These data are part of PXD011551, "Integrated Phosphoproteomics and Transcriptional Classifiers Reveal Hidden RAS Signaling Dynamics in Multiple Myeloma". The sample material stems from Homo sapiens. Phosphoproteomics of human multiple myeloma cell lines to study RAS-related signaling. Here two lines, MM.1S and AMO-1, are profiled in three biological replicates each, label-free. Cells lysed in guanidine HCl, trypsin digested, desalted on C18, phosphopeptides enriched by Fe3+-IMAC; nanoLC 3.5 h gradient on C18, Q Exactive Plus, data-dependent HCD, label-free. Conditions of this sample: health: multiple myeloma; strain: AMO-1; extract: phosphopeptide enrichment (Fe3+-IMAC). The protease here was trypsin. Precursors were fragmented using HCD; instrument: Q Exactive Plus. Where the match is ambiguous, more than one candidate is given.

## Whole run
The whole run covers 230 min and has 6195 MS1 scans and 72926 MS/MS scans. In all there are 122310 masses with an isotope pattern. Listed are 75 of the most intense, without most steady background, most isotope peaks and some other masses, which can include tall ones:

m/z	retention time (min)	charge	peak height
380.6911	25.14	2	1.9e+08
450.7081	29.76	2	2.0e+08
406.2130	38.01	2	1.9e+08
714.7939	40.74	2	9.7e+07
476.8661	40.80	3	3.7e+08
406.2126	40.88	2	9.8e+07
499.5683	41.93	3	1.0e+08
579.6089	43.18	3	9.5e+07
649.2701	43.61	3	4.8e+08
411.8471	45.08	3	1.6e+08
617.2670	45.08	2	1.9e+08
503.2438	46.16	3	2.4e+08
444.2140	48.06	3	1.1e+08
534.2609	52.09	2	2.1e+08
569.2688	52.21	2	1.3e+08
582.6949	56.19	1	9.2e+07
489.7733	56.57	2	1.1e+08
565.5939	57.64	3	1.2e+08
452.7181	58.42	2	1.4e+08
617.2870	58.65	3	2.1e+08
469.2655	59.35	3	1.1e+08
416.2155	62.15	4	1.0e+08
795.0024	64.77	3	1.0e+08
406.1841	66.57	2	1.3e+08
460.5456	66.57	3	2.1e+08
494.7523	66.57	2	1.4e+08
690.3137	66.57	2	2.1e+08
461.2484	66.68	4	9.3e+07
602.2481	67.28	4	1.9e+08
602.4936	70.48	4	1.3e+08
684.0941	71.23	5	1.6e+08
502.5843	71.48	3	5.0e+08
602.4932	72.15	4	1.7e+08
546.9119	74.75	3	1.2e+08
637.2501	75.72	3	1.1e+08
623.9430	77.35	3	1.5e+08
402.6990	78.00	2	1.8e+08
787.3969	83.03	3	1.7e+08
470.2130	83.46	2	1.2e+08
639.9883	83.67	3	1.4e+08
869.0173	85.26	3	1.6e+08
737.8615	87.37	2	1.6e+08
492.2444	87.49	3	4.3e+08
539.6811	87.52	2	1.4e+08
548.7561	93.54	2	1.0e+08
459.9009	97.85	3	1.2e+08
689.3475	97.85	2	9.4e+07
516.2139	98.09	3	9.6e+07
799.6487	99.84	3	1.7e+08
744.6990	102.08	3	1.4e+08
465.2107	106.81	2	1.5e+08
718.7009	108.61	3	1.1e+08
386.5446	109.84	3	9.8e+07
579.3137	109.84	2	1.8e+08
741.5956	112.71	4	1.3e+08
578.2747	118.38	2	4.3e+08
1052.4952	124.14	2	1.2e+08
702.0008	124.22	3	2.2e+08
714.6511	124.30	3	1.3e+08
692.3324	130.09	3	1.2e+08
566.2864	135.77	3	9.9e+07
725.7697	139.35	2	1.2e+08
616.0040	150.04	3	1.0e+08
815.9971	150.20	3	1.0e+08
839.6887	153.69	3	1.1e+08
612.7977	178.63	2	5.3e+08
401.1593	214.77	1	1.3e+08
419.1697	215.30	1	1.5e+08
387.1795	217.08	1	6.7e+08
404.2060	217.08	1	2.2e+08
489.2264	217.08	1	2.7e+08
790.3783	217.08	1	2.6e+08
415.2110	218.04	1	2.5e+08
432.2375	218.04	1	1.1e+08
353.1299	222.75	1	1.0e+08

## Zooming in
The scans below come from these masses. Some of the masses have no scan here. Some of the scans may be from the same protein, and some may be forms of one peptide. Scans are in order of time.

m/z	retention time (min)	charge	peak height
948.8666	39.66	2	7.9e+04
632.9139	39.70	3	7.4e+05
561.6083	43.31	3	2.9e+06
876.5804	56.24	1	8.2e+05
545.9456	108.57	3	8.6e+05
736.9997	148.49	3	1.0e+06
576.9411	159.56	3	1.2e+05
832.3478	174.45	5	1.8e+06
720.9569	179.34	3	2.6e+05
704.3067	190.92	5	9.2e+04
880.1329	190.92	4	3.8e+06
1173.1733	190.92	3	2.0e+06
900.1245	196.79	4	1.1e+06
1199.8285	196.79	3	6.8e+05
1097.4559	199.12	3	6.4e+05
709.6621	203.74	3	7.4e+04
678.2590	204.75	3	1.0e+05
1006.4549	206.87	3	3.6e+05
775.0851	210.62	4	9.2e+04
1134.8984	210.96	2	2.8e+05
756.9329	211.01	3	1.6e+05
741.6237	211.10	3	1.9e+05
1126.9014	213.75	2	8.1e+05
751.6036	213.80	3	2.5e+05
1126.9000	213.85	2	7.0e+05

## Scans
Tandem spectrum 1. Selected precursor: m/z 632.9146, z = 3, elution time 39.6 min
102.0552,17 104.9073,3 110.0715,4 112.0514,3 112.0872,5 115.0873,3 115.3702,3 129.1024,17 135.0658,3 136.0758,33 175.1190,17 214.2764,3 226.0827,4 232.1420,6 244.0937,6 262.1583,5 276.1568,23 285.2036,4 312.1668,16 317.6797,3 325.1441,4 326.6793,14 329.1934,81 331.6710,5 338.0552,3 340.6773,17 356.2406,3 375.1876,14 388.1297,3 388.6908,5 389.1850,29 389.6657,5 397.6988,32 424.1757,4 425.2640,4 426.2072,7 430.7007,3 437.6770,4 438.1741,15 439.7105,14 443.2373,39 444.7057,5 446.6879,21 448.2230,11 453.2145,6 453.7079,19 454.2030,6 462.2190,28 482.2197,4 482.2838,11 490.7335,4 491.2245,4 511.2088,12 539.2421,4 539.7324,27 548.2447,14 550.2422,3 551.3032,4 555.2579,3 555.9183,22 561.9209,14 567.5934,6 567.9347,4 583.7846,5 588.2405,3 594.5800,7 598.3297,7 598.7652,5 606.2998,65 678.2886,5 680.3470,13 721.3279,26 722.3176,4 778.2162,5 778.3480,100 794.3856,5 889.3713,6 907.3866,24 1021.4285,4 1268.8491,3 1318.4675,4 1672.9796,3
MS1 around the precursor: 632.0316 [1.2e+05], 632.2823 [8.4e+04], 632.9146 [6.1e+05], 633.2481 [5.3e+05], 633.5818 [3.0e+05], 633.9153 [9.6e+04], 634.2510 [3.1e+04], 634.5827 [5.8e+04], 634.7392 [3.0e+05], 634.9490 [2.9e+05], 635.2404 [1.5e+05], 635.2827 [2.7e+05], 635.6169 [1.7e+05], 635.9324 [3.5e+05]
Annotation: y1 +R = 175.1190, y2 +G = 232.1420, y3 +P = 329.1934, y4 +N = 443.2373, y5 +Y = 606.2998, y6 +D = 721.3279, y7 +G = 778.3480, y8 +E = 907.3866, y8++ = 454.2030, y9 +N = 1021.4285, b2 +RK = 285.2036, b3 +A = 356.2406, y3-NH3 = 312.1668, y4-NH3 = 426.2072, b4-H3PO4 = 425.2640, b5-H3PO4 = 482.2838, b6-H3PO4++ = 325.1441, b7-H3PO4++ = 389.6657, b8-H3PO4++ = 446.6879, b9-H3PO4++ = 511.2088, internal EN-H2O = 226.0827, internal EN = 244.0937, imm E = 102.0552, imm R-NH3 = 112.0872, imm Y = 136.0758
Likeliest peptide: RKAS[Phospho]GS[Phospho]ENEGDYNPGR
Match probability: 0.99
From: DNA topoisomerase 2-beta (TOP2B, Q02880)

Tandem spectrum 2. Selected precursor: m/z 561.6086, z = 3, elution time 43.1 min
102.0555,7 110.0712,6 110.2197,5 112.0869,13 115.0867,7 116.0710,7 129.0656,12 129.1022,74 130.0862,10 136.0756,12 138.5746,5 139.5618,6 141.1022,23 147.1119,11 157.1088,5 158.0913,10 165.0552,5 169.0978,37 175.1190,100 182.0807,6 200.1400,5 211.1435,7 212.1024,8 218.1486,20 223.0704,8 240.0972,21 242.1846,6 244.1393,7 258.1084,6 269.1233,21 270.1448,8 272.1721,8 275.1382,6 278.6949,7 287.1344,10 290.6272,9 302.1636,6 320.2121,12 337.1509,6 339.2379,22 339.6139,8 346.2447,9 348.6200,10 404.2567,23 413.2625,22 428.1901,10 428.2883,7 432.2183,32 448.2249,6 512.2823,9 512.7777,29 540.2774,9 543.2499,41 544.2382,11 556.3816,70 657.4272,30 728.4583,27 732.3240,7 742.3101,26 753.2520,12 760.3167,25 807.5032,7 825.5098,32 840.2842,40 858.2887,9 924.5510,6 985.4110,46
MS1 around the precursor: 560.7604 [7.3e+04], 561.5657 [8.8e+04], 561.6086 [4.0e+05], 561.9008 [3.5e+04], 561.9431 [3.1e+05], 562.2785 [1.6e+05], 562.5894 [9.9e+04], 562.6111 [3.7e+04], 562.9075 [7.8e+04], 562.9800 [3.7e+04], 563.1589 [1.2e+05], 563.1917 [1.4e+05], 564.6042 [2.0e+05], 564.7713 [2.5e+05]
Annotation: y1 +K = 147.1119, y2 +A = 218.1486, y3 +K = 346.2447, y5 +PL = 556.3816, y5++ = 278.6949, y6 +T = 657.4272, y7 +A = 728.4583, y8 +P = 825.5098, y8++ = 413.2625, b2 +RS = 244.1393, b8 = 858.2887, y1-H2O = 129.1022, y1-NH3 = 130.0862, y2-H2O = 200.1400, y6-H2O++ = 320.2121, y8-H2O = 807.5032, y8-H2O++ = 404.2567, b4-H3PO4 = 428.1901, b6-H2O++ = 348.6200, b7-H2O = 753.2520, b7-H3PO4++ = 337.1509, b8-H3PO4 = 760.3167, b8-H2O = 840.2842, internal PAT = 270.1448, internal PLK = 339.2379, imm R-NH3 = 112.0869
Likeliest peptide: RSS[Phospho]DTSGSPATPLKAK
Match probability: 0.60
Alternative assignments: RSSDT[Phospho]SGSPATPLKAK - 0.15; RSSDTS[Phospho]GSPATPLKAK - 0.10; RS[Phospho]SDTSGSPATPLKAK - 0.05
Positional isomers that this scan does not fully resolve.
From: Amyloid beta A4 precursor protein-binding family B member 1-interacting protein (APBB1IP, Q7Z5R6)

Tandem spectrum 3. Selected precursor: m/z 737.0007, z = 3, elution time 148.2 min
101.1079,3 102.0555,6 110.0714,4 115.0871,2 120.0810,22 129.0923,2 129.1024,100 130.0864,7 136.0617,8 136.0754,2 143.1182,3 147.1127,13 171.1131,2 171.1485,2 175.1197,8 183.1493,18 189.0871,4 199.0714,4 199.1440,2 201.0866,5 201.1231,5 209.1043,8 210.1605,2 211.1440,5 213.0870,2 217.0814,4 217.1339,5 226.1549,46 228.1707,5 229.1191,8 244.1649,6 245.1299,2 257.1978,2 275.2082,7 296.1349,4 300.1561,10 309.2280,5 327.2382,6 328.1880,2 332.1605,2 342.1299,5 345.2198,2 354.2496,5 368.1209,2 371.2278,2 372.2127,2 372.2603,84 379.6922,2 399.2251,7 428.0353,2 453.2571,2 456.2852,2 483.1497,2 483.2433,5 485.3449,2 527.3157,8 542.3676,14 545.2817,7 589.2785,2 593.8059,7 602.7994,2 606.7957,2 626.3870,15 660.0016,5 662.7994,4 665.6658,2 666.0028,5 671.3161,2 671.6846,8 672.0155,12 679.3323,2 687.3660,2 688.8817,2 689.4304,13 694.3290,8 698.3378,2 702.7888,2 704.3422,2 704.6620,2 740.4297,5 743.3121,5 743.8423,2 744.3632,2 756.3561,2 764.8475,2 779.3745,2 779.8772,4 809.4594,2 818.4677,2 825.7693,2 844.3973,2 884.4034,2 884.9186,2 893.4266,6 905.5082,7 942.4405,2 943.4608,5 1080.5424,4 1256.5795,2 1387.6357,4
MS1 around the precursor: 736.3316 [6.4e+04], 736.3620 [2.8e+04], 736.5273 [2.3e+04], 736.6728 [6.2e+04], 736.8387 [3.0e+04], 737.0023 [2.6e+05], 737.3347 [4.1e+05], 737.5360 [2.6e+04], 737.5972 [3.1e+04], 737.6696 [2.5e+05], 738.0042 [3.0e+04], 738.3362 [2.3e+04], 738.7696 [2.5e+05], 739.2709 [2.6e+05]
Annotation: y1 +K = 147.1127, y2 +K = 275.2082, y3 +P = 372.2603, y4 +I = 485.3449, y5 +G = 542.3676, y6 +F = 689.4304, y6++ = 345.2198, y7 +E = 818.4677, y8 +S = 905.5082, y8++ = 453.2571, b2 +KV = 228.1707, b3 +V = 327.2382, b4 +E = 456.2852, b5 +A = 527.3157, b6 +V = 626.3870, b7 +N = 740.4297, y1-H2O = 129.1024, y1-NH3 = 130.0864, y2-H2O = 257.1978, y3-H2O = 354.2496, y10-H3PO4++ = 545.2817, y11-H3PO4++ = 602.7994, y13-H3PO4++ = 743.3121, b2-H2O = 210.1605, b2-NH3 = 211.1440, b3-H2O = 309.2280, b8-H3PO4 = 809.4594, a1 = 101.1079, p-H3PO4+++ = 704.3422, internal VEA = 300.1561, internal VVE = 328.1880, internal VVEA = 399.2251, imm E = 102.0555, imm F = 120.0810
Likeliest peptide: KVVEAVNS[Phospho]DS[Phospho]DSEFGIPKK
Match probability: 0.99
From: DNA topoisomerase 2-beta (TOP2B, Q02880)

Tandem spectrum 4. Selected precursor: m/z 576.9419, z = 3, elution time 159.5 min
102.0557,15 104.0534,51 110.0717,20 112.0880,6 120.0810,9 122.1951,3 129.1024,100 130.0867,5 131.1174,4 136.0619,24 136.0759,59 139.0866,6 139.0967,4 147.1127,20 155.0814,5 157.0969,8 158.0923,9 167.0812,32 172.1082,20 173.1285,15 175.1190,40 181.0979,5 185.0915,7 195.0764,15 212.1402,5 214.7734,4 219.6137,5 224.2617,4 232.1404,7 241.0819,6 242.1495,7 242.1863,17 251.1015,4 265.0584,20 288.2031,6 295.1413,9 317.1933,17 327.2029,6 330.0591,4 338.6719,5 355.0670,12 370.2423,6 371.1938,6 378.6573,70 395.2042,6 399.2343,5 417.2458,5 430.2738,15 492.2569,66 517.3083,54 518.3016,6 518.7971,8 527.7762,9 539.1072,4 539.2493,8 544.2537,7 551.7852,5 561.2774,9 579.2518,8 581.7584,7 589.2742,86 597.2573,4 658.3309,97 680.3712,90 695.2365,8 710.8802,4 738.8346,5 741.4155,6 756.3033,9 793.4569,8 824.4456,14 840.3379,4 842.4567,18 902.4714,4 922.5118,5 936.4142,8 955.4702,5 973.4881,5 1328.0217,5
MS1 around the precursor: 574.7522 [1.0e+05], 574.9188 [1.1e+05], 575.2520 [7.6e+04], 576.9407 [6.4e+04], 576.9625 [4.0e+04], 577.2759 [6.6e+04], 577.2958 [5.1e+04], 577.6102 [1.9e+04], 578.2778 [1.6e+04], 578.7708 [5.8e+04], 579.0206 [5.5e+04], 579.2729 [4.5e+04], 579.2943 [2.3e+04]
Annotation: y1 +R = 175.1190, y2 +G = 232.1404, y3 +Y = 395.2042, y4 +P = 492.2569, y6 +PS[Phospho] = 756.3033, y6++ = 378.6573, b2 +KL = 242.1863, b3 +Q = 370.2423, b6 +LEE = 741.4155, b7 +T = 842.4567, y1-NH3 = 158.0923, y5-H3PO4 = 561.2774, y6-H3PO4 = 658.3309, b7-H2O = 824.4456, internal QLE = 371.1938, imm E = 102.0557, imm M = 104.0534, imm R-NH3 = 112.0880, imm Y = 136.0759
Likeliest peptide: KLQLEETMPS[Phospho]PYGR
Match probability: 0.99
From: DNA topoisomerase 2-beta (TOP2B, Q02880)

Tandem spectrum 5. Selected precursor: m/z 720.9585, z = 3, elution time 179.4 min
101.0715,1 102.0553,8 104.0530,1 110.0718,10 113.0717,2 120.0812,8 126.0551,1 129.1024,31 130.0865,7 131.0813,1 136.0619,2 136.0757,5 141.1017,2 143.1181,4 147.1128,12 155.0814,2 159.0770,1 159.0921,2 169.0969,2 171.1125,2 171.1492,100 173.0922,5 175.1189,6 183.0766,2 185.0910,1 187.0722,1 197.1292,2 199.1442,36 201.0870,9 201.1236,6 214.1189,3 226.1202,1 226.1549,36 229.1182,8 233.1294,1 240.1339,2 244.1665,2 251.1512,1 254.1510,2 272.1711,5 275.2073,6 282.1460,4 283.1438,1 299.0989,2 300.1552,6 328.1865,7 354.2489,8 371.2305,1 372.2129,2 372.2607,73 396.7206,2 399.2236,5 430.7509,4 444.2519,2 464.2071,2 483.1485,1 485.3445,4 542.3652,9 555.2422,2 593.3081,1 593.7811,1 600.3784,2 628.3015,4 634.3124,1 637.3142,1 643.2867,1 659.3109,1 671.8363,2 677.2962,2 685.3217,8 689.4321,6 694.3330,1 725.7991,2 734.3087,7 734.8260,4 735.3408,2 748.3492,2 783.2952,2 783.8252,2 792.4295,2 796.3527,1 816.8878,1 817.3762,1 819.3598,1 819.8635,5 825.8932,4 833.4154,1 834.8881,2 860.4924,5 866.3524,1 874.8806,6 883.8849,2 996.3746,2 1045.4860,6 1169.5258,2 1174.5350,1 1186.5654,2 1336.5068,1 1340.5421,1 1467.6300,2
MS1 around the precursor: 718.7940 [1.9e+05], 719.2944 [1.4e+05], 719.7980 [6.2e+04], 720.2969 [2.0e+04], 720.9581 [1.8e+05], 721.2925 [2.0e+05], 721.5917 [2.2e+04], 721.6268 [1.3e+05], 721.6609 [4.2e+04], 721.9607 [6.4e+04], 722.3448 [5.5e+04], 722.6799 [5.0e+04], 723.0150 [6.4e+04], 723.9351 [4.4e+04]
Compared with scan 3, the neutral mass is about 48.13 Da lighter. Recurring here: that scan's y1, y2, y3, y4, y5 and y6.
Annotation: y1 +K = 147.1128, y2 +K = 275.2073, y3 +P = 372.2607, y4 +I = 485.3445, y5 +G = 542.3652, y6 +F = 689.4321, b2 +VV = 199.1442, b3 +E = 328.1865, b4 +A = 399.2236, y1-H2O = 129.1024, y1-NH3 = 130.0865, y3-H2O = 354.2489, y8-H3PO4++ = 444.2519, y10-H3PO4 = 1169.5258, y13-H3PO4++ = 783.2952, a2 = 171.1492, a4 = 371.2305, internal AV-CO = 143.1181, internal AV = 171.1125, internal EA-CO = 173.0922, internal EA-H2O = 183.0766, internal EA = 201.0870, internal VE-CO = 201.1236, internal VN = 214.1189, internal PK = 226.1549, internal VE = 229.1182, internal VEA-H2O = 282.1460, internal VEA = 300.1552, imm E = 102.0553, imm F = 120.0812
Likeliest peptide: VVEAVNS[Phospho]DS[Phospho]DS[Phospho]EFGIPKK
Match probability: 0.95
From: DNA topoisomerase 2-beta (TOP2B, Q02880)

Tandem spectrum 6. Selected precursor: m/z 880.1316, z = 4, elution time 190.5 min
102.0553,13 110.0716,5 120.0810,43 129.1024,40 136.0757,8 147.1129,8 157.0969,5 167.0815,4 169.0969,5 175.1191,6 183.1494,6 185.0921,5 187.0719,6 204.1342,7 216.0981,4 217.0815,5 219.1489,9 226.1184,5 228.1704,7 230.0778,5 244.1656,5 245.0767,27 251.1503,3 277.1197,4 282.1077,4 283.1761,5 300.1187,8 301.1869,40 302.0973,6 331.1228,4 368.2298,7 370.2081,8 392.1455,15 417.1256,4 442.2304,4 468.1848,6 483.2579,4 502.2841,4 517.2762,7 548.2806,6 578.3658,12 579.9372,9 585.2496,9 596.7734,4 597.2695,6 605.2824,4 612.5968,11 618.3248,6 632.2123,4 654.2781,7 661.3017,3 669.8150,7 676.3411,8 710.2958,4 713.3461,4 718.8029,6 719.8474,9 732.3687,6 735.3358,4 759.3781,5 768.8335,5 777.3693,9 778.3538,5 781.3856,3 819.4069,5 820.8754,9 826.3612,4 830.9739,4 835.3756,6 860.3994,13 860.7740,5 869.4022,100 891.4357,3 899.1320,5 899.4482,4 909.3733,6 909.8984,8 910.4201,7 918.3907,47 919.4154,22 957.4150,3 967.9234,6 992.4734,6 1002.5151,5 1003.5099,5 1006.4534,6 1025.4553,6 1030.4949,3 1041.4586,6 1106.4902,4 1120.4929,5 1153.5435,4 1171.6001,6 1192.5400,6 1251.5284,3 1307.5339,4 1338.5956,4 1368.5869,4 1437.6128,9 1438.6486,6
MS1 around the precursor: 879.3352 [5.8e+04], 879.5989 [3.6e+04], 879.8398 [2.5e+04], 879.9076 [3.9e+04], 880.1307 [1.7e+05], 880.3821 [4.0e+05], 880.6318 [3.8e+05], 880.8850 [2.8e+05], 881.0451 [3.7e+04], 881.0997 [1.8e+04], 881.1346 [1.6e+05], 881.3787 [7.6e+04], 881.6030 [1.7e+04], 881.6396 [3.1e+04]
Annotation: y1 +K = 147.1129, y2 +G = 204.1342, y3 +P = 301.1869, y4 +S[Phospho] = 468.1848, y10 = 1251.5284, y13++ +GLD = 768.8335, y16++ +PSD = 918.3907, y16+++ = 612.5968, y17++ +V = 967.9234, y18++ +F = 1041.4586, b2 +VK = 228.1704, b6 = 676.3411, b8 +TN = 891.4357, b9 +D = 1006.4534, b12++ +GED = 654.2781, b13++ +E = 718.8029, y1-H2O = 129.1024, y3-H2O = 283.1761, y4-H3PO4 = 370.2081, y5-H3PO4 = 517.2762, y6-H3PO4 = 618.3248, y7-H3PO4 = 781.3856, y9-H3PO4 = 1025.4553, y10-H3PO4 = 1153.5435, y13-H3PO4++ = 719.8474, y15-H3PO4++ = 820.8754, y16-H3PO4++ = 869.4022, y18-H3PO4++ = 992.4734, b4-H3PO4 = 368.2298, b6-H3PO4 = 578.3658, b7-H2O = 759.3781, b10-H3PO4++ = 483.2579, b13-H3PO4++ = 669.8150, internal PS-CO = 157.0969, internal PS-H2O = 167.0815, internal PS = 185.0921, internal GE = 187.0719, internal TN = 216.0981, internal ED-CO = 217.0815, internal ND = 230.0778, internal ED = 245.0767, internal EF = 277.1197, internal PSD-H2O = 282.1077, internal PSD = 300.1187, internal DGE = 302.0973, internal TND = 331.1228, internal DEF = 392.1455, internal DGED = 417.1256, internal PSDGLD = 585.2496, imm E = 102.0553, imm F = 120.0810, imm Y = 136.0757
Likeliest peptide: VKAS[Phospho]PITNDGEDEFVPSDGLDKDEYTFS[Phospho]PGK
Match probability: 0.99
From: DNA topoisomerase 2-beta (TOP2B, Q02880)

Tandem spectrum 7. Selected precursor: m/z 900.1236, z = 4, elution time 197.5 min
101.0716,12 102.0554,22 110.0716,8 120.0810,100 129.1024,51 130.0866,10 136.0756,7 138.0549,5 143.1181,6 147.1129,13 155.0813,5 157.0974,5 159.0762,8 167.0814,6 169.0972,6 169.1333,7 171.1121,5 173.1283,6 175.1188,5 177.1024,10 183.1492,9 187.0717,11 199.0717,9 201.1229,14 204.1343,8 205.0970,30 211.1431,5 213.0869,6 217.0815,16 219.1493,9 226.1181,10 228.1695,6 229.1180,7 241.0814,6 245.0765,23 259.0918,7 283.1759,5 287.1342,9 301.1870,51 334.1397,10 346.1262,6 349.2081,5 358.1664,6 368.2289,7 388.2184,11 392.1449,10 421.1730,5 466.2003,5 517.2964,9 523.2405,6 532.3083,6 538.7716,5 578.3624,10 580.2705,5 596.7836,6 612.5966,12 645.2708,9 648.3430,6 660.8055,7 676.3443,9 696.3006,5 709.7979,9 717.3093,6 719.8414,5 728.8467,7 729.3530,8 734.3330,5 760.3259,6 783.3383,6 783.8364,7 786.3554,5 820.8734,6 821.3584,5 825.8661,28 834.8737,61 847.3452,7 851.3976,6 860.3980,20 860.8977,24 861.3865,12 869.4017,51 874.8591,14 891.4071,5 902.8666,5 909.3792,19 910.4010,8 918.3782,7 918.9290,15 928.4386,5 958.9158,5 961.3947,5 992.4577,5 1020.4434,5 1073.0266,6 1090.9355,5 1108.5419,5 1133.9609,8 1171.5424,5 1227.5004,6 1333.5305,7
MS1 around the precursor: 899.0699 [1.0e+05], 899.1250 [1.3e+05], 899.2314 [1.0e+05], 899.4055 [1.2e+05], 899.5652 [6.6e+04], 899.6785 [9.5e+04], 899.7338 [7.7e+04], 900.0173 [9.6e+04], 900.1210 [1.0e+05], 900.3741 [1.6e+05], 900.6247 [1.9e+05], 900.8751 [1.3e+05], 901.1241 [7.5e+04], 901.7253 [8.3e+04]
Against scan 6, this peptide measures about 79.97 Da heavier. Recurring here: that scan's b2, b6, y1, y2, y3, y16++ and y16+++.
Annotation: y1 +K = 147.1129, y2 +G = 204.1343, y3 +P = 301.1870, y4 +S = 388.2184, y8 = 928.4386, y10 +KD = 1171.5424, y13++ +GLD = 728.8467, y14++ +D = 786.3554, y16++ +PS[Phospho] = 918.3782, y16+++ = 612.5966, b2 +VK = 228.1695, b4 +AS[Phospho] = 466.2003, b6 +PI = 676.3443, y1-H2O = 129.1024, y1-NH3 = 130.0866, y3-H2O = 283.1759, y13-H2O++ = 719.8414, y15-H3PO4++ = 820.8734, y16-H3PO4++ = 869.4017, y16-H2O++ = 909.3792, y17-H3PO4++ = 918.9290, y17-H2O++ = 958.9158, y18-H3PO4++ = 992.4577, b2-NH3 = 211.1431, b4-H3PO4 = 368.2289, b6-H3PO4 = 578.3624, b10-H3PO4++ = 523.2405, b12-H3PO4++ = 645.2708, b13-H3PO4++ = 709.7979, b14-H3PO4++ = 783.3383, a6 = 648.3430, internal DEF = 392.1449, imm E = 102.0554, imm F = 120.0810, imm Y = 136.0756, y13++ isotope = 729.3530, b14-H3PO4++ isotope = 783.8364
Likeliest peptide: VKAS[Phospho]PIT[Phospho]NDGEDEFVPS[Phospho]DGLDKDEYTFSPGK
Match probability: 0.95
From: DNA topoisomerase 2-beta (TOP2B, Q02880)

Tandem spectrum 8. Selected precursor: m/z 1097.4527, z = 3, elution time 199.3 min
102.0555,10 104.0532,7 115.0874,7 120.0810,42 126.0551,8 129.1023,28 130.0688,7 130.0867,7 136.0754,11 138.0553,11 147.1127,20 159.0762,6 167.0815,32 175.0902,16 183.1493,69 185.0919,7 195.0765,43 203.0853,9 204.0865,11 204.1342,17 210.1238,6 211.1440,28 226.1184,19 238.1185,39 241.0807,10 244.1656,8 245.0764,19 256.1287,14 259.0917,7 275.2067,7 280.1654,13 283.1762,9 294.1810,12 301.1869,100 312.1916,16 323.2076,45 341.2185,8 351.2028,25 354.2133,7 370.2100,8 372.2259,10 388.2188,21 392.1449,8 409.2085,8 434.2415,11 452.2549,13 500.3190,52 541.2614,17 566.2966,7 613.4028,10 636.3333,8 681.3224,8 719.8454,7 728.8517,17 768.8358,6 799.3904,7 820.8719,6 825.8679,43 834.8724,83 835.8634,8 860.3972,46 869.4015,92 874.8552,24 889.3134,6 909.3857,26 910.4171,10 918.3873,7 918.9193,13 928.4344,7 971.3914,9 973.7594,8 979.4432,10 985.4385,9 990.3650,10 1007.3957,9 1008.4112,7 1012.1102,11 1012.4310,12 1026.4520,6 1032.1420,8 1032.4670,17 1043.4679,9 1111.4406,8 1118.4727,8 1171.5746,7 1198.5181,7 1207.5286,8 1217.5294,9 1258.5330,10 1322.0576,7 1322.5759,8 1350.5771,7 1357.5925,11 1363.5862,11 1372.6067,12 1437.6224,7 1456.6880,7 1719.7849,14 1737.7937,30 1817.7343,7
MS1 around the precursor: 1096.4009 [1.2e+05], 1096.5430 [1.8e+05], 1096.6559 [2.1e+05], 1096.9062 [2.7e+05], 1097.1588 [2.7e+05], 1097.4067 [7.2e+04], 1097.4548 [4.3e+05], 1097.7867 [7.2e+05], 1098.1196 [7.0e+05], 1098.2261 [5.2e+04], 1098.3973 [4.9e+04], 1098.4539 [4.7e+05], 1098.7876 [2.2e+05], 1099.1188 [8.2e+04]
Relative to scan 6, the neutral mass is about 227.16 Da lighter. The peaks in common include scan 6's y1, y2, y3 and y16++.
Annotation: y1 +K = 147.1127, y2 +G = 204.1342, y3 +P = 301.1869, y4 +S = 388.2188, y6 +TF = 636.3333, y7 +Y = 799.3904, y8 +E = 928.4344, y9 +D = 1043.4679, y13 = 1456.6880, y13++ = 728.8517, y16++ +PS[Phospho]D = 918.3873, b2 +AS = 159.0762, b3 +P = 256.1287, y1-H2O = 129.1023, y1-NH3 = 130.0867, y3-H2O = 283.1762, y4-H2O = 370.2100, y13-H2O++ = 719.8454, y15-H3PO4++ = 820.8719, y16-H3PO4 = 1737.7937, y16-H3PO4++ = 869.4015, y16-H2O++ = 909.3857, y22-H3PO4++ = 1207.5286, b3-H2O = 238.1185, b4-H2O = 351.2028, b5-H3PO4 = 452.2549, b6-H3PO4 = 566.2966, b7-H3PO4 = 681.3224, b13-H3PO4 = 1357.5925, internal SP-H2O = 167.0815, internal PI-CO = 183.1493, internal SP = 185.0919, internal PI = 211.1440, internal ED = 245.0764, internal DEF = 392.1449, imm E = 102.0555, imm F = 120.0810, imm Y = 136.0754
Likeliest peptide: ASPIT[Phospho]NDGEDEFVPS[Phospho]DGLDKDEYTFSPGK
Match probability: 0.55
Alternative assignments: AS[Phospho]PITNDGEDEFVPS[Phospho]DGLDKDEYTFSPGK - 0.45
Positional isomers that this scan does not fully resolve.
From: DNA topoisomerase 2-beta (TOP2B, Q02880)

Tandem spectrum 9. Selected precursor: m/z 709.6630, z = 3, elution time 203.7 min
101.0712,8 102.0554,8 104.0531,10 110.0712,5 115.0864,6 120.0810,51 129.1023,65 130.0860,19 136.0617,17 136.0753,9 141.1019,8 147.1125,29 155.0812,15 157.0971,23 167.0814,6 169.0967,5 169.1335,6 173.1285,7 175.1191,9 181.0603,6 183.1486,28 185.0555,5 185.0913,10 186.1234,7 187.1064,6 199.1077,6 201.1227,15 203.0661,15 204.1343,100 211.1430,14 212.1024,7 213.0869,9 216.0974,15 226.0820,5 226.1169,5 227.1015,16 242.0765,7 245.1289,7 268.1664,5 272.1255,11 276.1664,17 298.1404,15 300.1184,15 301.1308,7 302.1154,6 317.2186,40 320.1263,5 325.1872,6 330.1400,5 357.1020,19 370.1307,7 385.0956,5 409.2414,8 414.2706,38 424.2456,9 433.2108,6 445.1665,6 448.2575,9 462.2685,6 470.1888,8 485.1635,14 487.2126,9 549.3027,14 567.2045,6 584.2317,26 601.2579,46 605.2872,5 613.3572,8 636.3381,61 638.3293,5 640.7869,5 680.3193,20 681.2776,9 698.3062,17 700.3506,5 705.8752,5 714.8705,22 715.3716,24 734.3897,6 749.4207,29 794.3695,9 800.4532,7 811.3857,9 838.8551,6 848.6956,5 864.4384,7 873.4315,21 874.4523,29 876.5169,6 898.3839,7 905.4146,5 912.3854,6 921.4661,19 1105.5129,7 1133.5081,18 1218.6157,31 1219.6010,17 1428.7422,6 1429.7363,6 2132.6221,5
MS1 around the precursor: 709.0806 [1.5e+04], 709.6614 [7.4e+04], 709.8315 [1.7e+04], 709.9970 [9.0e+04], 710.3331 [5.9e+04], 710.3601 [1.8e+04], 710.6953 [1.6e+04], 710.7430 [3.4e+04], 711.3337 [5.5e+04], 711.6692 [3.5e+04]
Annotation: y1 +K = 147.1125, y2 +G = 204.1343, y3 +I = 317.2186, y4 +M = 448.2575, y5 +T = 549.3027, y6 +S = 636.3381, y7 +L = 749.4207, y8 +D = 864.4384, y9 +G = 921.4661, b2 +VG = 157.0971, b3 +D = 272.1255, b5 +SQ = 487.2126, b6 +N = 601.2579, b7 +P = 698.3062, b8 +L = 811.3857, y1-NH3 = 130.0860, y2-H2O = 186.1234, y2-NH3 = 187.1064, y11-H3PO4 = 1105.5129, y12-H3PO4 = 1218.6157, y14-H3PO4 = 1428.7422, y14-H3PO4++ = 714.8705, b5-NH3 = 470.1888, b6-NH3 = 584.2317, b7-NH3 = 681.2776, b8-NH3 = 794.3695, a2 = 129.1023, internal LS-CO = 173.1285, internal PL-CO = 183.1486, internal DS-H2O = 185.0555, internal LS = 201.1227, internal DS = 203.0661, internal PL = 211.1430, internal NP = 212.1024, internal SQ = 216.0974, internal MI = 245.1289, internal STM-H2O = 302.1154, internal STM = 320.1263, internal NPL = 325.1872, internal SQN = 330.1400, internal LSTM = 433.2108, internal DSQN = 445.1665, imm Q = 101.0712, imm M = 104.0531, y14-H3PO4++ isotope = 715.3716, y14-H3PO4 isotope = 1429.7363
Likeliest peptide: VGDSQNPLLS[Phospho]DGDLSTMIGK
Match probability: 0.99
From: Transcription initiation factor IIB (GTF2B, Q00403)

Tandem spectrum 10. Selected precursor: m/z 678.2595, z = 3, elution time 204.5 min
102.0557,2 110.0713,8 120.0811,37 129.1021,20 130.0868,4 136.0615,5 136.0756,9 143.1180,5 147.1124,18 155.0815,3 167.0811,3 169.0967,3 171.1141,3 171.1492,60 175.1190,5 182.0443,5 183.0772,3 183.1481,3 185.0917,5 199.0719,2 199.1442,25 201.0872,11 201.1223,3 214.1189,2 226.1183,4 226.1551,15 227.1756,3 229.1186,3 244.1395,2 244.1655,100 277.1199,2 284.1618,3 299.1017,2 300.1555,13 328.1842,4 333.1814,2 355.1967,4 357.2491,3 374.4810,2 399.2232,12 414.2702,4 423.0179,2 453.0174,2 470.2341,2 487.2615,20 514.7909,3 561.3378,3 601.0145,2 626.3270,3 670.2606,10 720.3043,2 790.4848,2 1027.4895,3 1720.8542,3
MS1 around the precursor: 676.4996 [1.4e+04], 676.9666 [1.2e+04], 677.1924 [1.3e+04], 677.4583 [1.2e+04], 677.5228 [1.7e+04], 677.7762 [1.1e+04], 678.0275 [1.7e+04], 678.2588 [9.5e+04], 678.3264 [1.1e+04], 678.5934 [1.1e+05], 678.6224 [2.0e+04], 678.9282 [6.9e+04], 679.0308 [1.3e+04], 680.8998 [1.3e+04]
Relative to scan 5, this peptide measures about 128.10 Da lighter. The peaks in common include scan 5's b2, b3, b4 and y1. Moved by the same mass: scan 5's y3 to 244.1655 (y2 here), y4 to 357.2491 (y3 here), y5 to 414.2702 (y4 here), y6 to 561.3378 (y5 here).
Annotation: y1 +K = 147.1124, y2 +P = 244.1655, y3 +I = 357.2491, y4 +G = 414.2702, y5 +F = 561.3378, b2 +VV = 199.1442, b3 +E = 328.1842, b4 +A = 399.2232, y1-H2O = 129.1021, y1-NH3 = 130.0868, y2-H2O = 226.1551, a2 = 171.1492, internal AV-CO = 143.1180, internal AV = 171.1141, internal EA-H2O = 183.0772, internal EA = 201.0872, internal VE-CO = 201.1223, internal VN = 214.1189, internal VE = 229.1186, internal EF = 277.1199, internal VEA = 300.1555, imm E = 102.0557, imm F = 120.0811
Likeliest peptide: VVEAVNS[Phospho]DS[Phospho]DS[Phospho]EFGIPK
Match probability: 0.90
From: DNA topoisomerase 2-beta (TOP2B, Q02880)

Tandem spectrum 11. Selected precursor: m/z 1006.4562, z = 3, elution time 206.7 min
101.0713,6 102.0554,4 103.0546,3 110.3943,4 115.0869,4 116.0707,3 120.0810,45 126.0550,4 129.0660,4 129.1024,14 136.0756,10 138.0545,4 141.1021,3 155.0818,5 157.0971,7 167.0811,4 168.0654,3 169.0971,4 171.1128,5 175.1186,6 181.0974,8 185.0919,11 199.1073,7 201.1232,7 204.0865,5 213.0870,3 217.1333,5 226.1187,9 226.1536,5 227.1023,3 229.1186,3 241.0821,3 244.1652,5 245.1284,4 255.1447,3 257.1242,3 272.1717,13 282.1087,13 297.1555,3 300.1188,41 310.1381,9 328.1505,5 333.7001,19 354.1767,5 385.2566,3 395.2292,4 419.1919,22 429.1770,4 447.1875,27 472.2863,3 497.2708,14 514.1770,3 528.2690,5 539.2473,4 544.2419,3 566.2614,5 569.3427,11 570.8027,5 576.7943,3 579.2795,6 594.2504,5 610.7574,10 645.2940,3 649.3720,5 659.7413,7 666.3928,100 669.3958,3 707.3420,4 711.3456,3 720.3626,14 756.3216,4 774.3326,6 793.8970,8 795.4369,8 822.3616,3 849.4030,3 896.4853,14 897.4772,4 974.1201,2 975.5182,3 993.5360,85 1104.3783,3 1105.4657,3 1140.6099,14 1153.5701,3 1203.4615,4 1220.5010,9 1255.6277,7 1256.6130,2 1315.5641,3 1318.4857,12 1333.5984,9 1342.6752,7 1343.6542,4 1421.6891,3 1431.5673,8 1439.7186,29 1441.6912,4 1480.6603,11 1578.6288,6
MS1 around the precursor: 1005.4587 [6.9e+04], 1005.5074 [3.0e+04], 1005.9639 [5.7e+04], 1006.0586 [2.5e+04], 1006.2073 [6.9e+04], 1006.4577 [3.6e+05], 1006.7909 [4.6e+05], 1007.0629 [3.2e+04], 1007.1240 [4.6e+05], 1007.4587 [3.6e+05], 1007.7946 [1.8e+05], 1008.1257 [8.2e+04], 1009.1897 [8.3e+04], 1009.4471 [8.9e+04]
Annotation: y1 +R = 175.1186, y2 +P = 272.1717, y3 +L = 385.2566, y4 +S = 472.2863, y5 +P = 569.3427, y6 +P = 666.3928, y6++ = 333.7001, y7 +E = 795.4369, y8 +T = 896.4853, y9 +P = 993.5360, y9++ = 497.2708, y10 +F = 1140.6099, y10++ = 570.8027, y11 +D = 1255.6277, y12 +S = 1342.6752, y13 +P = 1439.7186, y13++ = 720.3626, y14++ +F = 793.8970, b5 = 579.2795, b6 +Q = 707.3420, b6++ = 354.1767, b7 +D = 822.3616, b9 +S[Phospho]D = 1104.3783, b10 +V = 1203.4615, b11 +D = 1318.4857, b11++ = 659.7413, b12 +I = 1431.5673, b13 +F = 1578.6288, y2-NH3 = 255.1447, y6-NH3 = 649.3720, y9-H2O = 975.5182, y13-H2O = 1421.6891, y13-H2O++ = 711.3456, b10-H3PO4 = 1105.4657, b11-H3PO4 = 1220.5010, b11-H3PO4++ = 610.7574, b12-H3PO4 = 1333.5984, b13-H3PO4 = 1480.6603, internal PS-CO = 157.0971, internal PS-H2O = 167.0811, internal PT-CO = 171.1128, internal PT-H2O = 181.0974, internal PS = 185.0919, internal PT = 199.1073, internal SL = 201.1232, internal FP-CO = 217.1333, internal EP = 227.1023, internal DI = 229.1186, internal FP = 245.1284, internal PSD-H2O = 282.1087, internal PSD = 300.1188, internal PTE-H2O = 310.1381, internal PTE = 328.1505, internal PPSL = 395.2292, internal FPSD = 447.1875, internal PSDFP = 544.2419, imm Q = 101.0713, imm E = 102.0554, imm F = 120.0810
Likeliest peptide: KTSFDQDS[Phospho]DVDIFPSDFPTEPPSLPR
Match probability: 0.99
From: DNA topoisomerase 2-beta (TOP2B, Q02880)

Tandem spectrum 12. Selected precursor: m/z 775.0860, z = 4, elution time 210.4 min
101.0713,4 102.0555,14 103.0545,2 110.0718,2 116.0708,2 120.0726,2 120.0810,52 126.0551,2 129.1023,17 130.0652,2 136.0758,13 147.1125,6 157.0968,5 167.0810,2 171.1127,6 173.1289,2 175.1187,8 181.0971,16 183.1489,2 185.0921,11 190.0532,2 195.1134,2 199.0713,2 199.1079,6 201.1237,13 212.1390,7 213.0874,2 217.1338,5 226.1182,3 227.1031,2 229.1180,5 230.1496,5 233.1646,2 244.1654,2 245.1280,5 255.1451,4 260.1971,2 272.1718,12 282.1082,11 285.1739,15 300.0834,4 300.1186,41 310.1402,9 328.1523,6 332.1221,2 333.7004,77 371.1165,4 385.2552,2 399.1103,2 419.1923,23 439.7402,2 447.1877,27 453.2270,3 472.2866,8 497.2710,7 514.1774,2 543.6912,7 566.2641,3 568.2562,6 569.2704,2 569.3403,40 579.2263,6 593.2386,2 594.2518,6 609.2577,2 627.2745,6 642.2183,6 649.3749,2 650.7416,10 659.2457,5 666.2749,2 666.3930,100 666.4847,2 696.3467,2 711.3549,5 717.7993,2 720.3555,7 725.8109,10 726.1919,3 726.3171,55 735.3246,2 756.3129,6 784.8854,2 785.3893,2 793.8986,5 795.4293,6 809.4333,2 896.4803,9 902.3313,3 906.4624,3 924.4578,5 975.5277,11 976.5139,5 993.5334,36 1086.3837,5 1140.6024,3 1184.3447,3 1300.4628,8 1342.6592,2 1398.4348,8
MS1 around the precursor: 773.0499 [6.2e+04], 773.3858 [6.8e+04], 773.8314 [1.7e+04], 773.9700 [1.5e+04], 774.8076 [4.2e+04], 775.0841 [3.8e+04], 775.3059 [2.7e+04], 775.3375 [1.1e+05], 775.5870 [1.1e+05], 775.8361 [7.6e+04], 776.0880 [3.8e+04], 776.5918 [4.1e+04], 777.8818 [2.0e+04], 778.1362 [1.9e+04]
Relative to scan 11, the neutral mass is about 79.97 Da heavier. Recurring here: scan 11's y7, y8, y9, y9++, y10, y12, y13++ and y14++. Shifted by that mass: that scan's b5 to 659.2457, b7 to 902.3313, b9 to 1184.3447, b11 to 1398.4348.
Annotation: y1 +R = 175.1187, y2 +P = 272.1718, y3 +L = 385.2552, y4 +S = 472.2866, y5 +P = 569.3403, y5++ = 285.1739, y6 +P = 666.3930, y6++ = 333.7004, y7 +E = 795.4293, y8 +T = 896.4803, y9 +P = 993.5334, y9++ = 497.2710, y10 +F = 1140.6024, y12 +SD = 1342.6592, y13++ +P = 720.3555, y14++ +F = 793.8986, y24++++ = 717.7993, b2 +KT = 230.1496, b5 +S[Phospho]FD = 659.2457, b7 +QD = 902.3313, b9 +S[Phospho]D = 1184.3447, b10++ +V = 642.2183, b11 +D = 1398.4348, y2-NH3 = 255.1451, y8-H2O++ = 439.7402, y9-H2O = 975.5277, y9-NH3 = 976.5139, y13-H2O++ = 711.3549, y14-H2O++ = 784.8854, y14-NH3++ = 785.3893, b2-H2O = 212.1390, b9-H3PO4 = 1086.3837, b9-H3PO4++ = 543.6912, b11-H3PO4 = 1300.4628, b11-H3PO4++ = 650.7416, internal PS-CO = 157.0968, internal PS-H2O = 167.0810, internal PT-CO = 171.1127, internal SL-CO = 173.1289, internal PT-H2O = 181.0971, internal PS = 185.0921, internal PP = 195.1134, internal PT = 199.1079, internal SL = 201.1237, internal FP-CO = 217.1338, internal EP = 227.1031, internal DI = 229.1180, internal FP = 245.1280, internal PSD-H2O = 282.1082, internal PSD = 300.1186, internal PTE-H2O = 310.1402, internal PTE = 328.1523, internal FPSD = 447.1877, imm Q = 101.0713, imm E = 102.0555, imm F = 120.0810
Likeliest peptide: KTS[Phospho]FDQDS[Phospho]DVDIFPSDFPTEPPSLPR
Match probability: 0.90
Alternative assignments: KT[Phospho]SFDQDS[Phospho]DVDIFPSDFPTEPPSLPR - 0.05
Positional isomers that this scan does not fully resolve.
From: DNA topoisomerase 2-beta (TOP2B, Q02880)

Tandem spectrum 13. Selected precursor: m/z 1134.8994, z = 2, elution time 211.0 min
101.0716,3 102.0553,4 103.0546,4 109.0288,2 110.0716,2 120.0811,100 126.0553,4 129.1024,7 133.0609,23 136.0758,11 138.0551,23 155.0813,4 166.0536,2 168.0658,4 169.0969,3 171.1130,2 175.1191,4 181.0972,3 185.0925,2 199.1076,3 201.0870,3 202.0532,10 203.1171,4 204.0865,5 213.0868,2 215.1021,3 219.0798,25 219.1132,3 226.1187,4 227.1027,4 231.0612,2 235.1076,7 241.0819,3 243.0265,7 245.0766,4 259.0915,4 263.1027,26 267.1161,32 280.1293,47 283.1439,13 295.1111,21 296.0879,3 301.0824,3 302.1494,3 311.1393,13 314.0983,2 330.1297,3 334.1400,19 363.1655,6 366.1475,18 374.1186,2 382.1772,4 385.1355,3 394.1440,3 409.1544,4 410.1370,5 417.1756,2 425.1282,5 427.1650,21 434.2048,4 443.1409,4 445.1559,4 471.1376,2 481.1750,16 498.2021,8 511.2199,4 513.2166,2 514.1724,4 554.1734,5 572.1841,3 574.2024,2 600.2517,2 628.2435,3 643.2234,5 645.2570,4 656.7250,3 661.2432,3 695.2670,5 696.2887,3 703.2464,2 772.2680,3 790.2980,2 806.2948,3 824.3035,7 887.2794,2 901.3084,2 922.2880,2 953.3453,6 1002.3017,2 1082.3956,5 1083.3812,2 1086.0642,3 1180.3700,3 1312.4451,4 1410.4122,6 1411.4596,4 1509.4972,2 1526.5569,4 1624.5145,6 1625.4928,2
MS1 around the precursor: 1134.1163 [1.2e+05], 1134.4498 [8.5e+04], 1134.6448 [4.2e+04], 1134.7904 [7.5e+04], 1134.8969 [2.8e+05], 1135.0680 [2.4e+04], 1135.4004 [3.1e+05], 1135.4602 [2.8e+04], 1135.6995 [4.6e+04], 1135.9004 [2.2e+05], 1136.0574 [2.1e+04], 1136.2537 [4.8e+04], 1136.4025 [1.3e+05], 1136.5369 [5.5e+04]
Annotation: y1 +N = 133.0609, y2 +F = 280.1293, y3 +M[Oxidation] = 427.1650, y4 +A = 498.2021, b2 +YF = 311.1393, b3 +A = 382.1772, b4 +E = 511.2199, b7 +S[Phospho]DE = 922.2880, b9 +EE = 1180.3700, b12 +DDV = 1509.4972, b13 +D = 1624.5145, y2-NH3 = 263.1027, y3-CH4SO = 363.1655, y3-H2O = 409.1544, y3-NH3 = 410.1370, y4-CH4SO = 434.2048, y4-NH3 = 481.1750, y5-NH3 = 628.2435, b6-H3PO4 = 695.2670, b7-H3PO4 = 824.3035, b8-H3PO4 = 953.3453, b9-H3PO4 = 1082.3956, b11-H3PO4 = 1312.4451, b13-H3PO4 = 1526.5569, a2 = 283.1439, internal AE = 201.0870, internal DV = 215.1021, internal AM[Oxidation] = 219.0798, internal FA = 219.1132, internal DD = 231.0612, internal EE-H2O = 241.0819, internal DE = 245.0766, internal EE = 259.0915, internal M[Oxidation]F-CO = 267.1161, internal M[Oxidation]F = 295.1111, internal DDV = 330.1297, internal DFA = 334.1400, internal FAM[Oxidation] = 366.1475, internal DEE = 374.1186, internal DDVD = 445.1559, internal FAM[Oxidation]F = 513.2166, imm E = 102.0553, imm F = 120.0811, imm Y = 136.0758
Likeliest peptide: YFAES[Phospho]DEEEDDVDFAM[Oxidation]FN
Match probability: 0.99
From: DNA topoisomerase 2-beta (TOP2B, Q02880)

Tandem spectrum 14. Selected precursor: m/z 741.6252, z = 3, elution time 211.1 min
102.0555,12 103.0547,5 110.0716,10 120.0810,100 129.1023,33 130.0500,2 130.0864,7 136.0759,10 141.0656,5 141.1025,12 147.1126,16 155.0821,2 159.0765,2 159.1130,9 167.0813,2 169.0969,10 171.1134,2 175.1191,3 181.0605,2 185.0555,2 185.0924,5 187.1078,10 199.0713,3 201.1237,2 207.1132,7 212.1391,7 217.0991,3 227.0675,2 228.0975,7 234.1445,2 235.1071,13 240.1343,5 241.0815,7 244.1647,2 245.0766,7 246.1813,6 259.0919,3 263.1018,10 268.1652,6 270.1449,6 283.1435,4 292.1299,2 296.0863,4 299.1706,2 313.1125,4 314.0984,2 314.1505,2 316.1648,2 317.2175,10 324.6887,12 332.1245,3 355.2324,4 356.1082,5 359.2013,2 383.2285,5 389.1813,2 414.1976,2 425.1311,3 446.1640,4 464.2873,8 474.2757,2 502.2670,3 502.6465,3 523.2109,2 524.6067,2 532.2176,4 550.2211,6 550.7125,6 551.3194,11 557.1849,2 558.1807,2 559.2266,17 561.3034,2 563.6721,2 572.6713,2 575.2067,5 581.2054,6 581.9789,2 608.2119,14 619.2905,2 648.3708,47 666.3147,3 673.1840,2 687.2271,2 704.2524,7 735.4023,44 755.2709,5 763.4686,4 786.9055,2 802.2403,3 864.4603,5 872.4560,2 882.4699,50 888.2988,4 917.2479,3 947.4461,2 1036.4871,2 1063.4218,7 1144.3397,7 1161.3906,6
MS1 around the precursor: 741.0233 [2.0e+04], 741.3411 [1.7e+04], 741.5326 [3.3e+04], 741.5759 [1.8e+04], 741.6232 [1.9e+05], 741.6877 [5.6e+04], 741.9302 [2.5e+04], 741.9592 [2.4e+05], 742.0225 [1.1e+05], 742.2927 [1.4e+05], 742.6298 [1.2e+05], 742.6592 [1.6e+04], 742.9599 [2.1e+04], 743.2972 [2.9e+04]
Annotation: y1 +K = 147.1126, y3 +GL = 317.2175, y3++ = 159.1130, y4 +F = 464.2873, y5 +S = 551.3194, y6 +P = 648.3708, y6++ = 324.6887, y7 +S = 735.4023, y8 +F = 882.4699, b2 +FD = 263.1018, b5 +S[Phospho]NE = 673.1840, b7 +ED = 917.2479, y1-H2O = 129.1023, y1-NH3 = 130.0864, y7-H2O++ = 359.2013, y8-H2O = 864.4603, y11-H3PO4++ = 561.3034, b3-H3PO4 = 332.1245, b4-H3PO4 = 446.1640, b5-H3PO4 = 575.2067, b6-H3PO4 = 704.2524, b10-H3PO4 = 1144.3397, a2 = 235.1071, internal SA-H2O = 141.0656, internal SA = 159.0765, internal SP-H2O = 167.0813, internal GL = 171.1134, internal SP = 185.0924, internal ED-H2O = 227.0675, internal EE-H2O = 241.0815, internal ED = 245.0766, internal EE = 259.0919, internal SFG = 292.1299, internal PSFG = 389.1813, internal PSFGL = 502.2670, imm E = 102.0555, imm F = 120.0810
Likeliest peptide: FDS[Phospho]NEEDSAS[Phospho]VFSPSFGLK
Match probability: 0.80
Alternative assignments: FDS[Phospho]NEEDS[Phospho]ASVFSPSFGLK - 0.15
Positional isomers that this scan does not fully resolve.
From: DNA topoisomerase 2-beta (TOP2B, Q02880)

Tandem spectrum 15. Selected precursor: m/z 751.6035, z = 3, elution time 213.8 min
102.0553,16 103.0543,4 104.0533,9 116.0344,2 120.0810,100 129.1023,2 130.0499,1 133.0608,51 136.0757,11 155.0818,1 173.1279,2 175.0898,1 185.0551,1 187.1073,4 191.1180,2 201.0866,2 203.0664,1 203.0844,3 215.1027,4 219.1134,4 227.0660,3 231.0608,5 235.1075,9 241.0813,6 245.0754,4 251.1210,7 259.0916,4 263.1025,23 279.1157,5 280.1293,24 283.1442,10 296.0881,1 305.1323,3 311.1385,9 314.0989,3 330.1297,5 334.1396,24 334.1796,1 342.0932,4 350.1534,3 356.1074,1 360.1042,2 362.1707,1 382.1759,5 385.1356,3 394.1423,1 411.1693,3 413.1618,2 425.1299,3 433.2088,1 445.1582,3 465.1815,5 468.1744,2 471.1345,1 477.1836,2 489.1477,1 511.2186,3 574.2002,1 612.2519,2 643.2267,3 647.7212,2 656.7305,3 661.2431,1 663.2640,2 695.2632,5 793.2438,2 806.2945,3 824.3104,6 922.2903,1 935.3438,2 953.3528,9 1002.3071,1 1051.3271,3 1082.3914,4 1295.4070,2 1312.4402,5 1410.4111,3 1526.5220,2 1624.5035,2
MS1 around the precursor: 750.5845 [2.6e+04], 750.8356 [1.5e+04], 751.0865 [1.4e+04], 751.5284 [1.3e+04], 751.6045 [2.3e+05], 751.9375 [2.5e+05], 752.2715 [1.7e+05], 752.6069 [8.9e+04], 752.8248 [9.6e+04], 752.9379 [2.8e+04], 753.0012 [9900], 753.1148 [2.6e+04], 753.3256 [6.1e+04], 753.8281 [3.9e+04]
Relative to scan 13, the neutral mass is about 16.00 Da lighter. The peaks in common include that scan's b2, b3, b4, b7, y1 and y2. Moved by the same mass: scan 13's y3 to 411.1693.
Annotation: y1 +N = 133.0608, y2 +F = 280.1293, y3 +M = 411.1693, b2 +YF = 311.1385, b3 +A = 382.1759, b4 +E = 511.2186, b6 +S[Phospho]D = 793.2438, b7 +E = 922.2903, b8 +E = 1051.3271, b10 +ED = 1295.4070, y1-NH3 = 116.0344, y2-NH3 = 263.1025, y3-NH3 = 394.1423, y4-NH3 = 465.1815, y5-NH3 = 612.2519, b6-H3PO4 = 695.2632, b7-H3PO4 = 824.3104, b8-H3PO4 = 953.3528, b9-H3PO4 = 1082.3914, b11-H3PO4 = 1312.4402, a2 = 283.1442, internal AM-CO = 175.0898, internal DV-CO = 187.1073, internal FA-CO = 191.1180, internal AE = 201.0866, internal DD-CO = 203.0664, internal AM = 203.0844, internal DV = 215.1027, internal FA = 219.1134, internal DE-H2O = 227.0660, internal DD = 231.0608, internal EE-H2O = 241.0813, internal DE = 245.0754, internal MF-CO = 251.1210, internal EE = 259.0916, internal MF = 279.1157, internal DDV = 330.1297, internal DFA = 334.1396, internal EDD-H2O = 342.0932, internal FAM = 350.1534, internal EDD = 360.1042, internal VDF = 362.1707, internal VDFA = 433.2088, internal DDVD = 445.1582, internal EEDD = 489.1477, imm E = 102.0553, imm M = 104.0533, imm F = 120.0810, imm Y = 136.0757
Likeliest peptide: YFAES[Phospho]DEEEDDVDFAMFN
Match probability: 0.99
From: DNA topoisomerase 2-beta (TOP2B, Q02880)

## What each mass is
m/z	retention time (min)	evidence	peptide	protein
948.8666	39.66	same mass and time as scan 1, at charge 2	RKAS[Phospho]GS[Phospho]ENEGDYNPGR	TOP2B
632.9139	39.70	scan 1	RKAS[Phospho]GS[Phospho]ENEGDYNPGR	TOP2B
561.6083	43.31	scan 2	RSS[Phospho]DTSGSPATPLKAK (site uncertain)	APBB1IP
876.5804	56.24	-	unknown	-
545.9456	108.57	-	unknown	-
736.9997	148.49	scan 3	KVVEAVNS[Phospho]DS[Phospho]DSEFGIPKK	TOP2B
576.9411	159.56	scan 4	KLQLEETMPS[Phospho]PYGR	TOP2B
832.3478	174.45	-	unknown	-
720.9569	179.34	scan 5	VVEAVNS[Phospho]DS[Phospho]DS[Phospho]EFGIPKK	TOP2B
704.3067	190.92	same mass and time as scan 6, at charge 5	VKAS[Phospho]PITNDGEDEFVPSDGLDKDEYTFS[Phospho]PGK	TOP2B
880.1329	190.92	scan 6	VKAS[Phospho]PITNDGEDEFVPSDGLDKDEYTFS[Phospho]PGK	TOP2B
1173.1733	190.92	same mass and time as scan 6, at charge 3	VKAS[Phospho]PITNDGEDEFVPSDGLDKDEYTFS[Phospho]PGK	TOP2B
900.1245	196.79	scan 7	VKAS[Phospho]PIT[Phospho]NDGEDEFVPS[Phospho]DGLDKDEYTFSPGK	TOP2B
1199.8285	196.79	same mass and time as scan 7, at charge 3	VKAS[Phospho]PIT[Phospho]NDGEDEFVPS[Phospho]DGLDKDEYTFSPGK	TOP2B
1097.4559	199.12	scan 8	ASPIT[Phospho]NDGEDEFVPS[Phospho]DGLDKDEYTFSPGK (site uncertain)	TOP2B
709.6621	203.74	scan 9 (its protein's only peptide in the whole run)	VGDSQNPLLS[Phospho]DGDLSTMIGK	GTF2B (rests on one peptide)
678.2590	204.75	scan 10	VVEAVNS[Phospho]DS[Phospho]DS[Phospho]EFGIPK	TOP2B
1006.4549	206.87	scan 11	KTSFDQDS[Phospho]DVDIFPSDFPTEPPSLPR	TOP2B
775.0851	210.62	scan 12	KTS[Phospho]FDQDS[Phospho]DVDIFPSDFPTEPPSLPR (site uncertain)	TOP2B
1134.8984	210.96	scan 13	YFAES[Phospho]DEEEDDVDFAM[Oxidation]FN	TOP2B
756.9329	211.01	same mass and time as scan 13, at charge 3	YFAES[Phospho]DEEEDDVDFAM[Oxidation]FN	TOP2B
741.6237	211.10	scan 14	FDS[Phospho]NEEDSAS[Phospho]VFSPSFGLK (site uncertain)	TOP2B
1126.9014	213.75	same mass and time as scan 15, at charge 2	YFAES[Phospho]DEEEDDVDFAMFN	TOP2B
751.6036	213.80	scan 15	YFAES[Phospho]DEEEDDVDFAMFN	TOP2B
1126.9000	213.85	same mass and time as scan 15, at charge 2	YFAES[Phospho]DEEEDDVDFAMFN	TOP2B

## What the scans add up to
- Scans 1, 3, 4, 5, 6, 7, 8, 10, 11, 12, 13, 14 and 15: 10 peptides of DNA topoisomerase 2-beta (TOP2B, Q02880). These scans cover residues 1227-1240, 1397-1427, 1464-1482, 1515-1533, 1547-1562, 1574-1599 and 1609-1626 of its 1626 residues.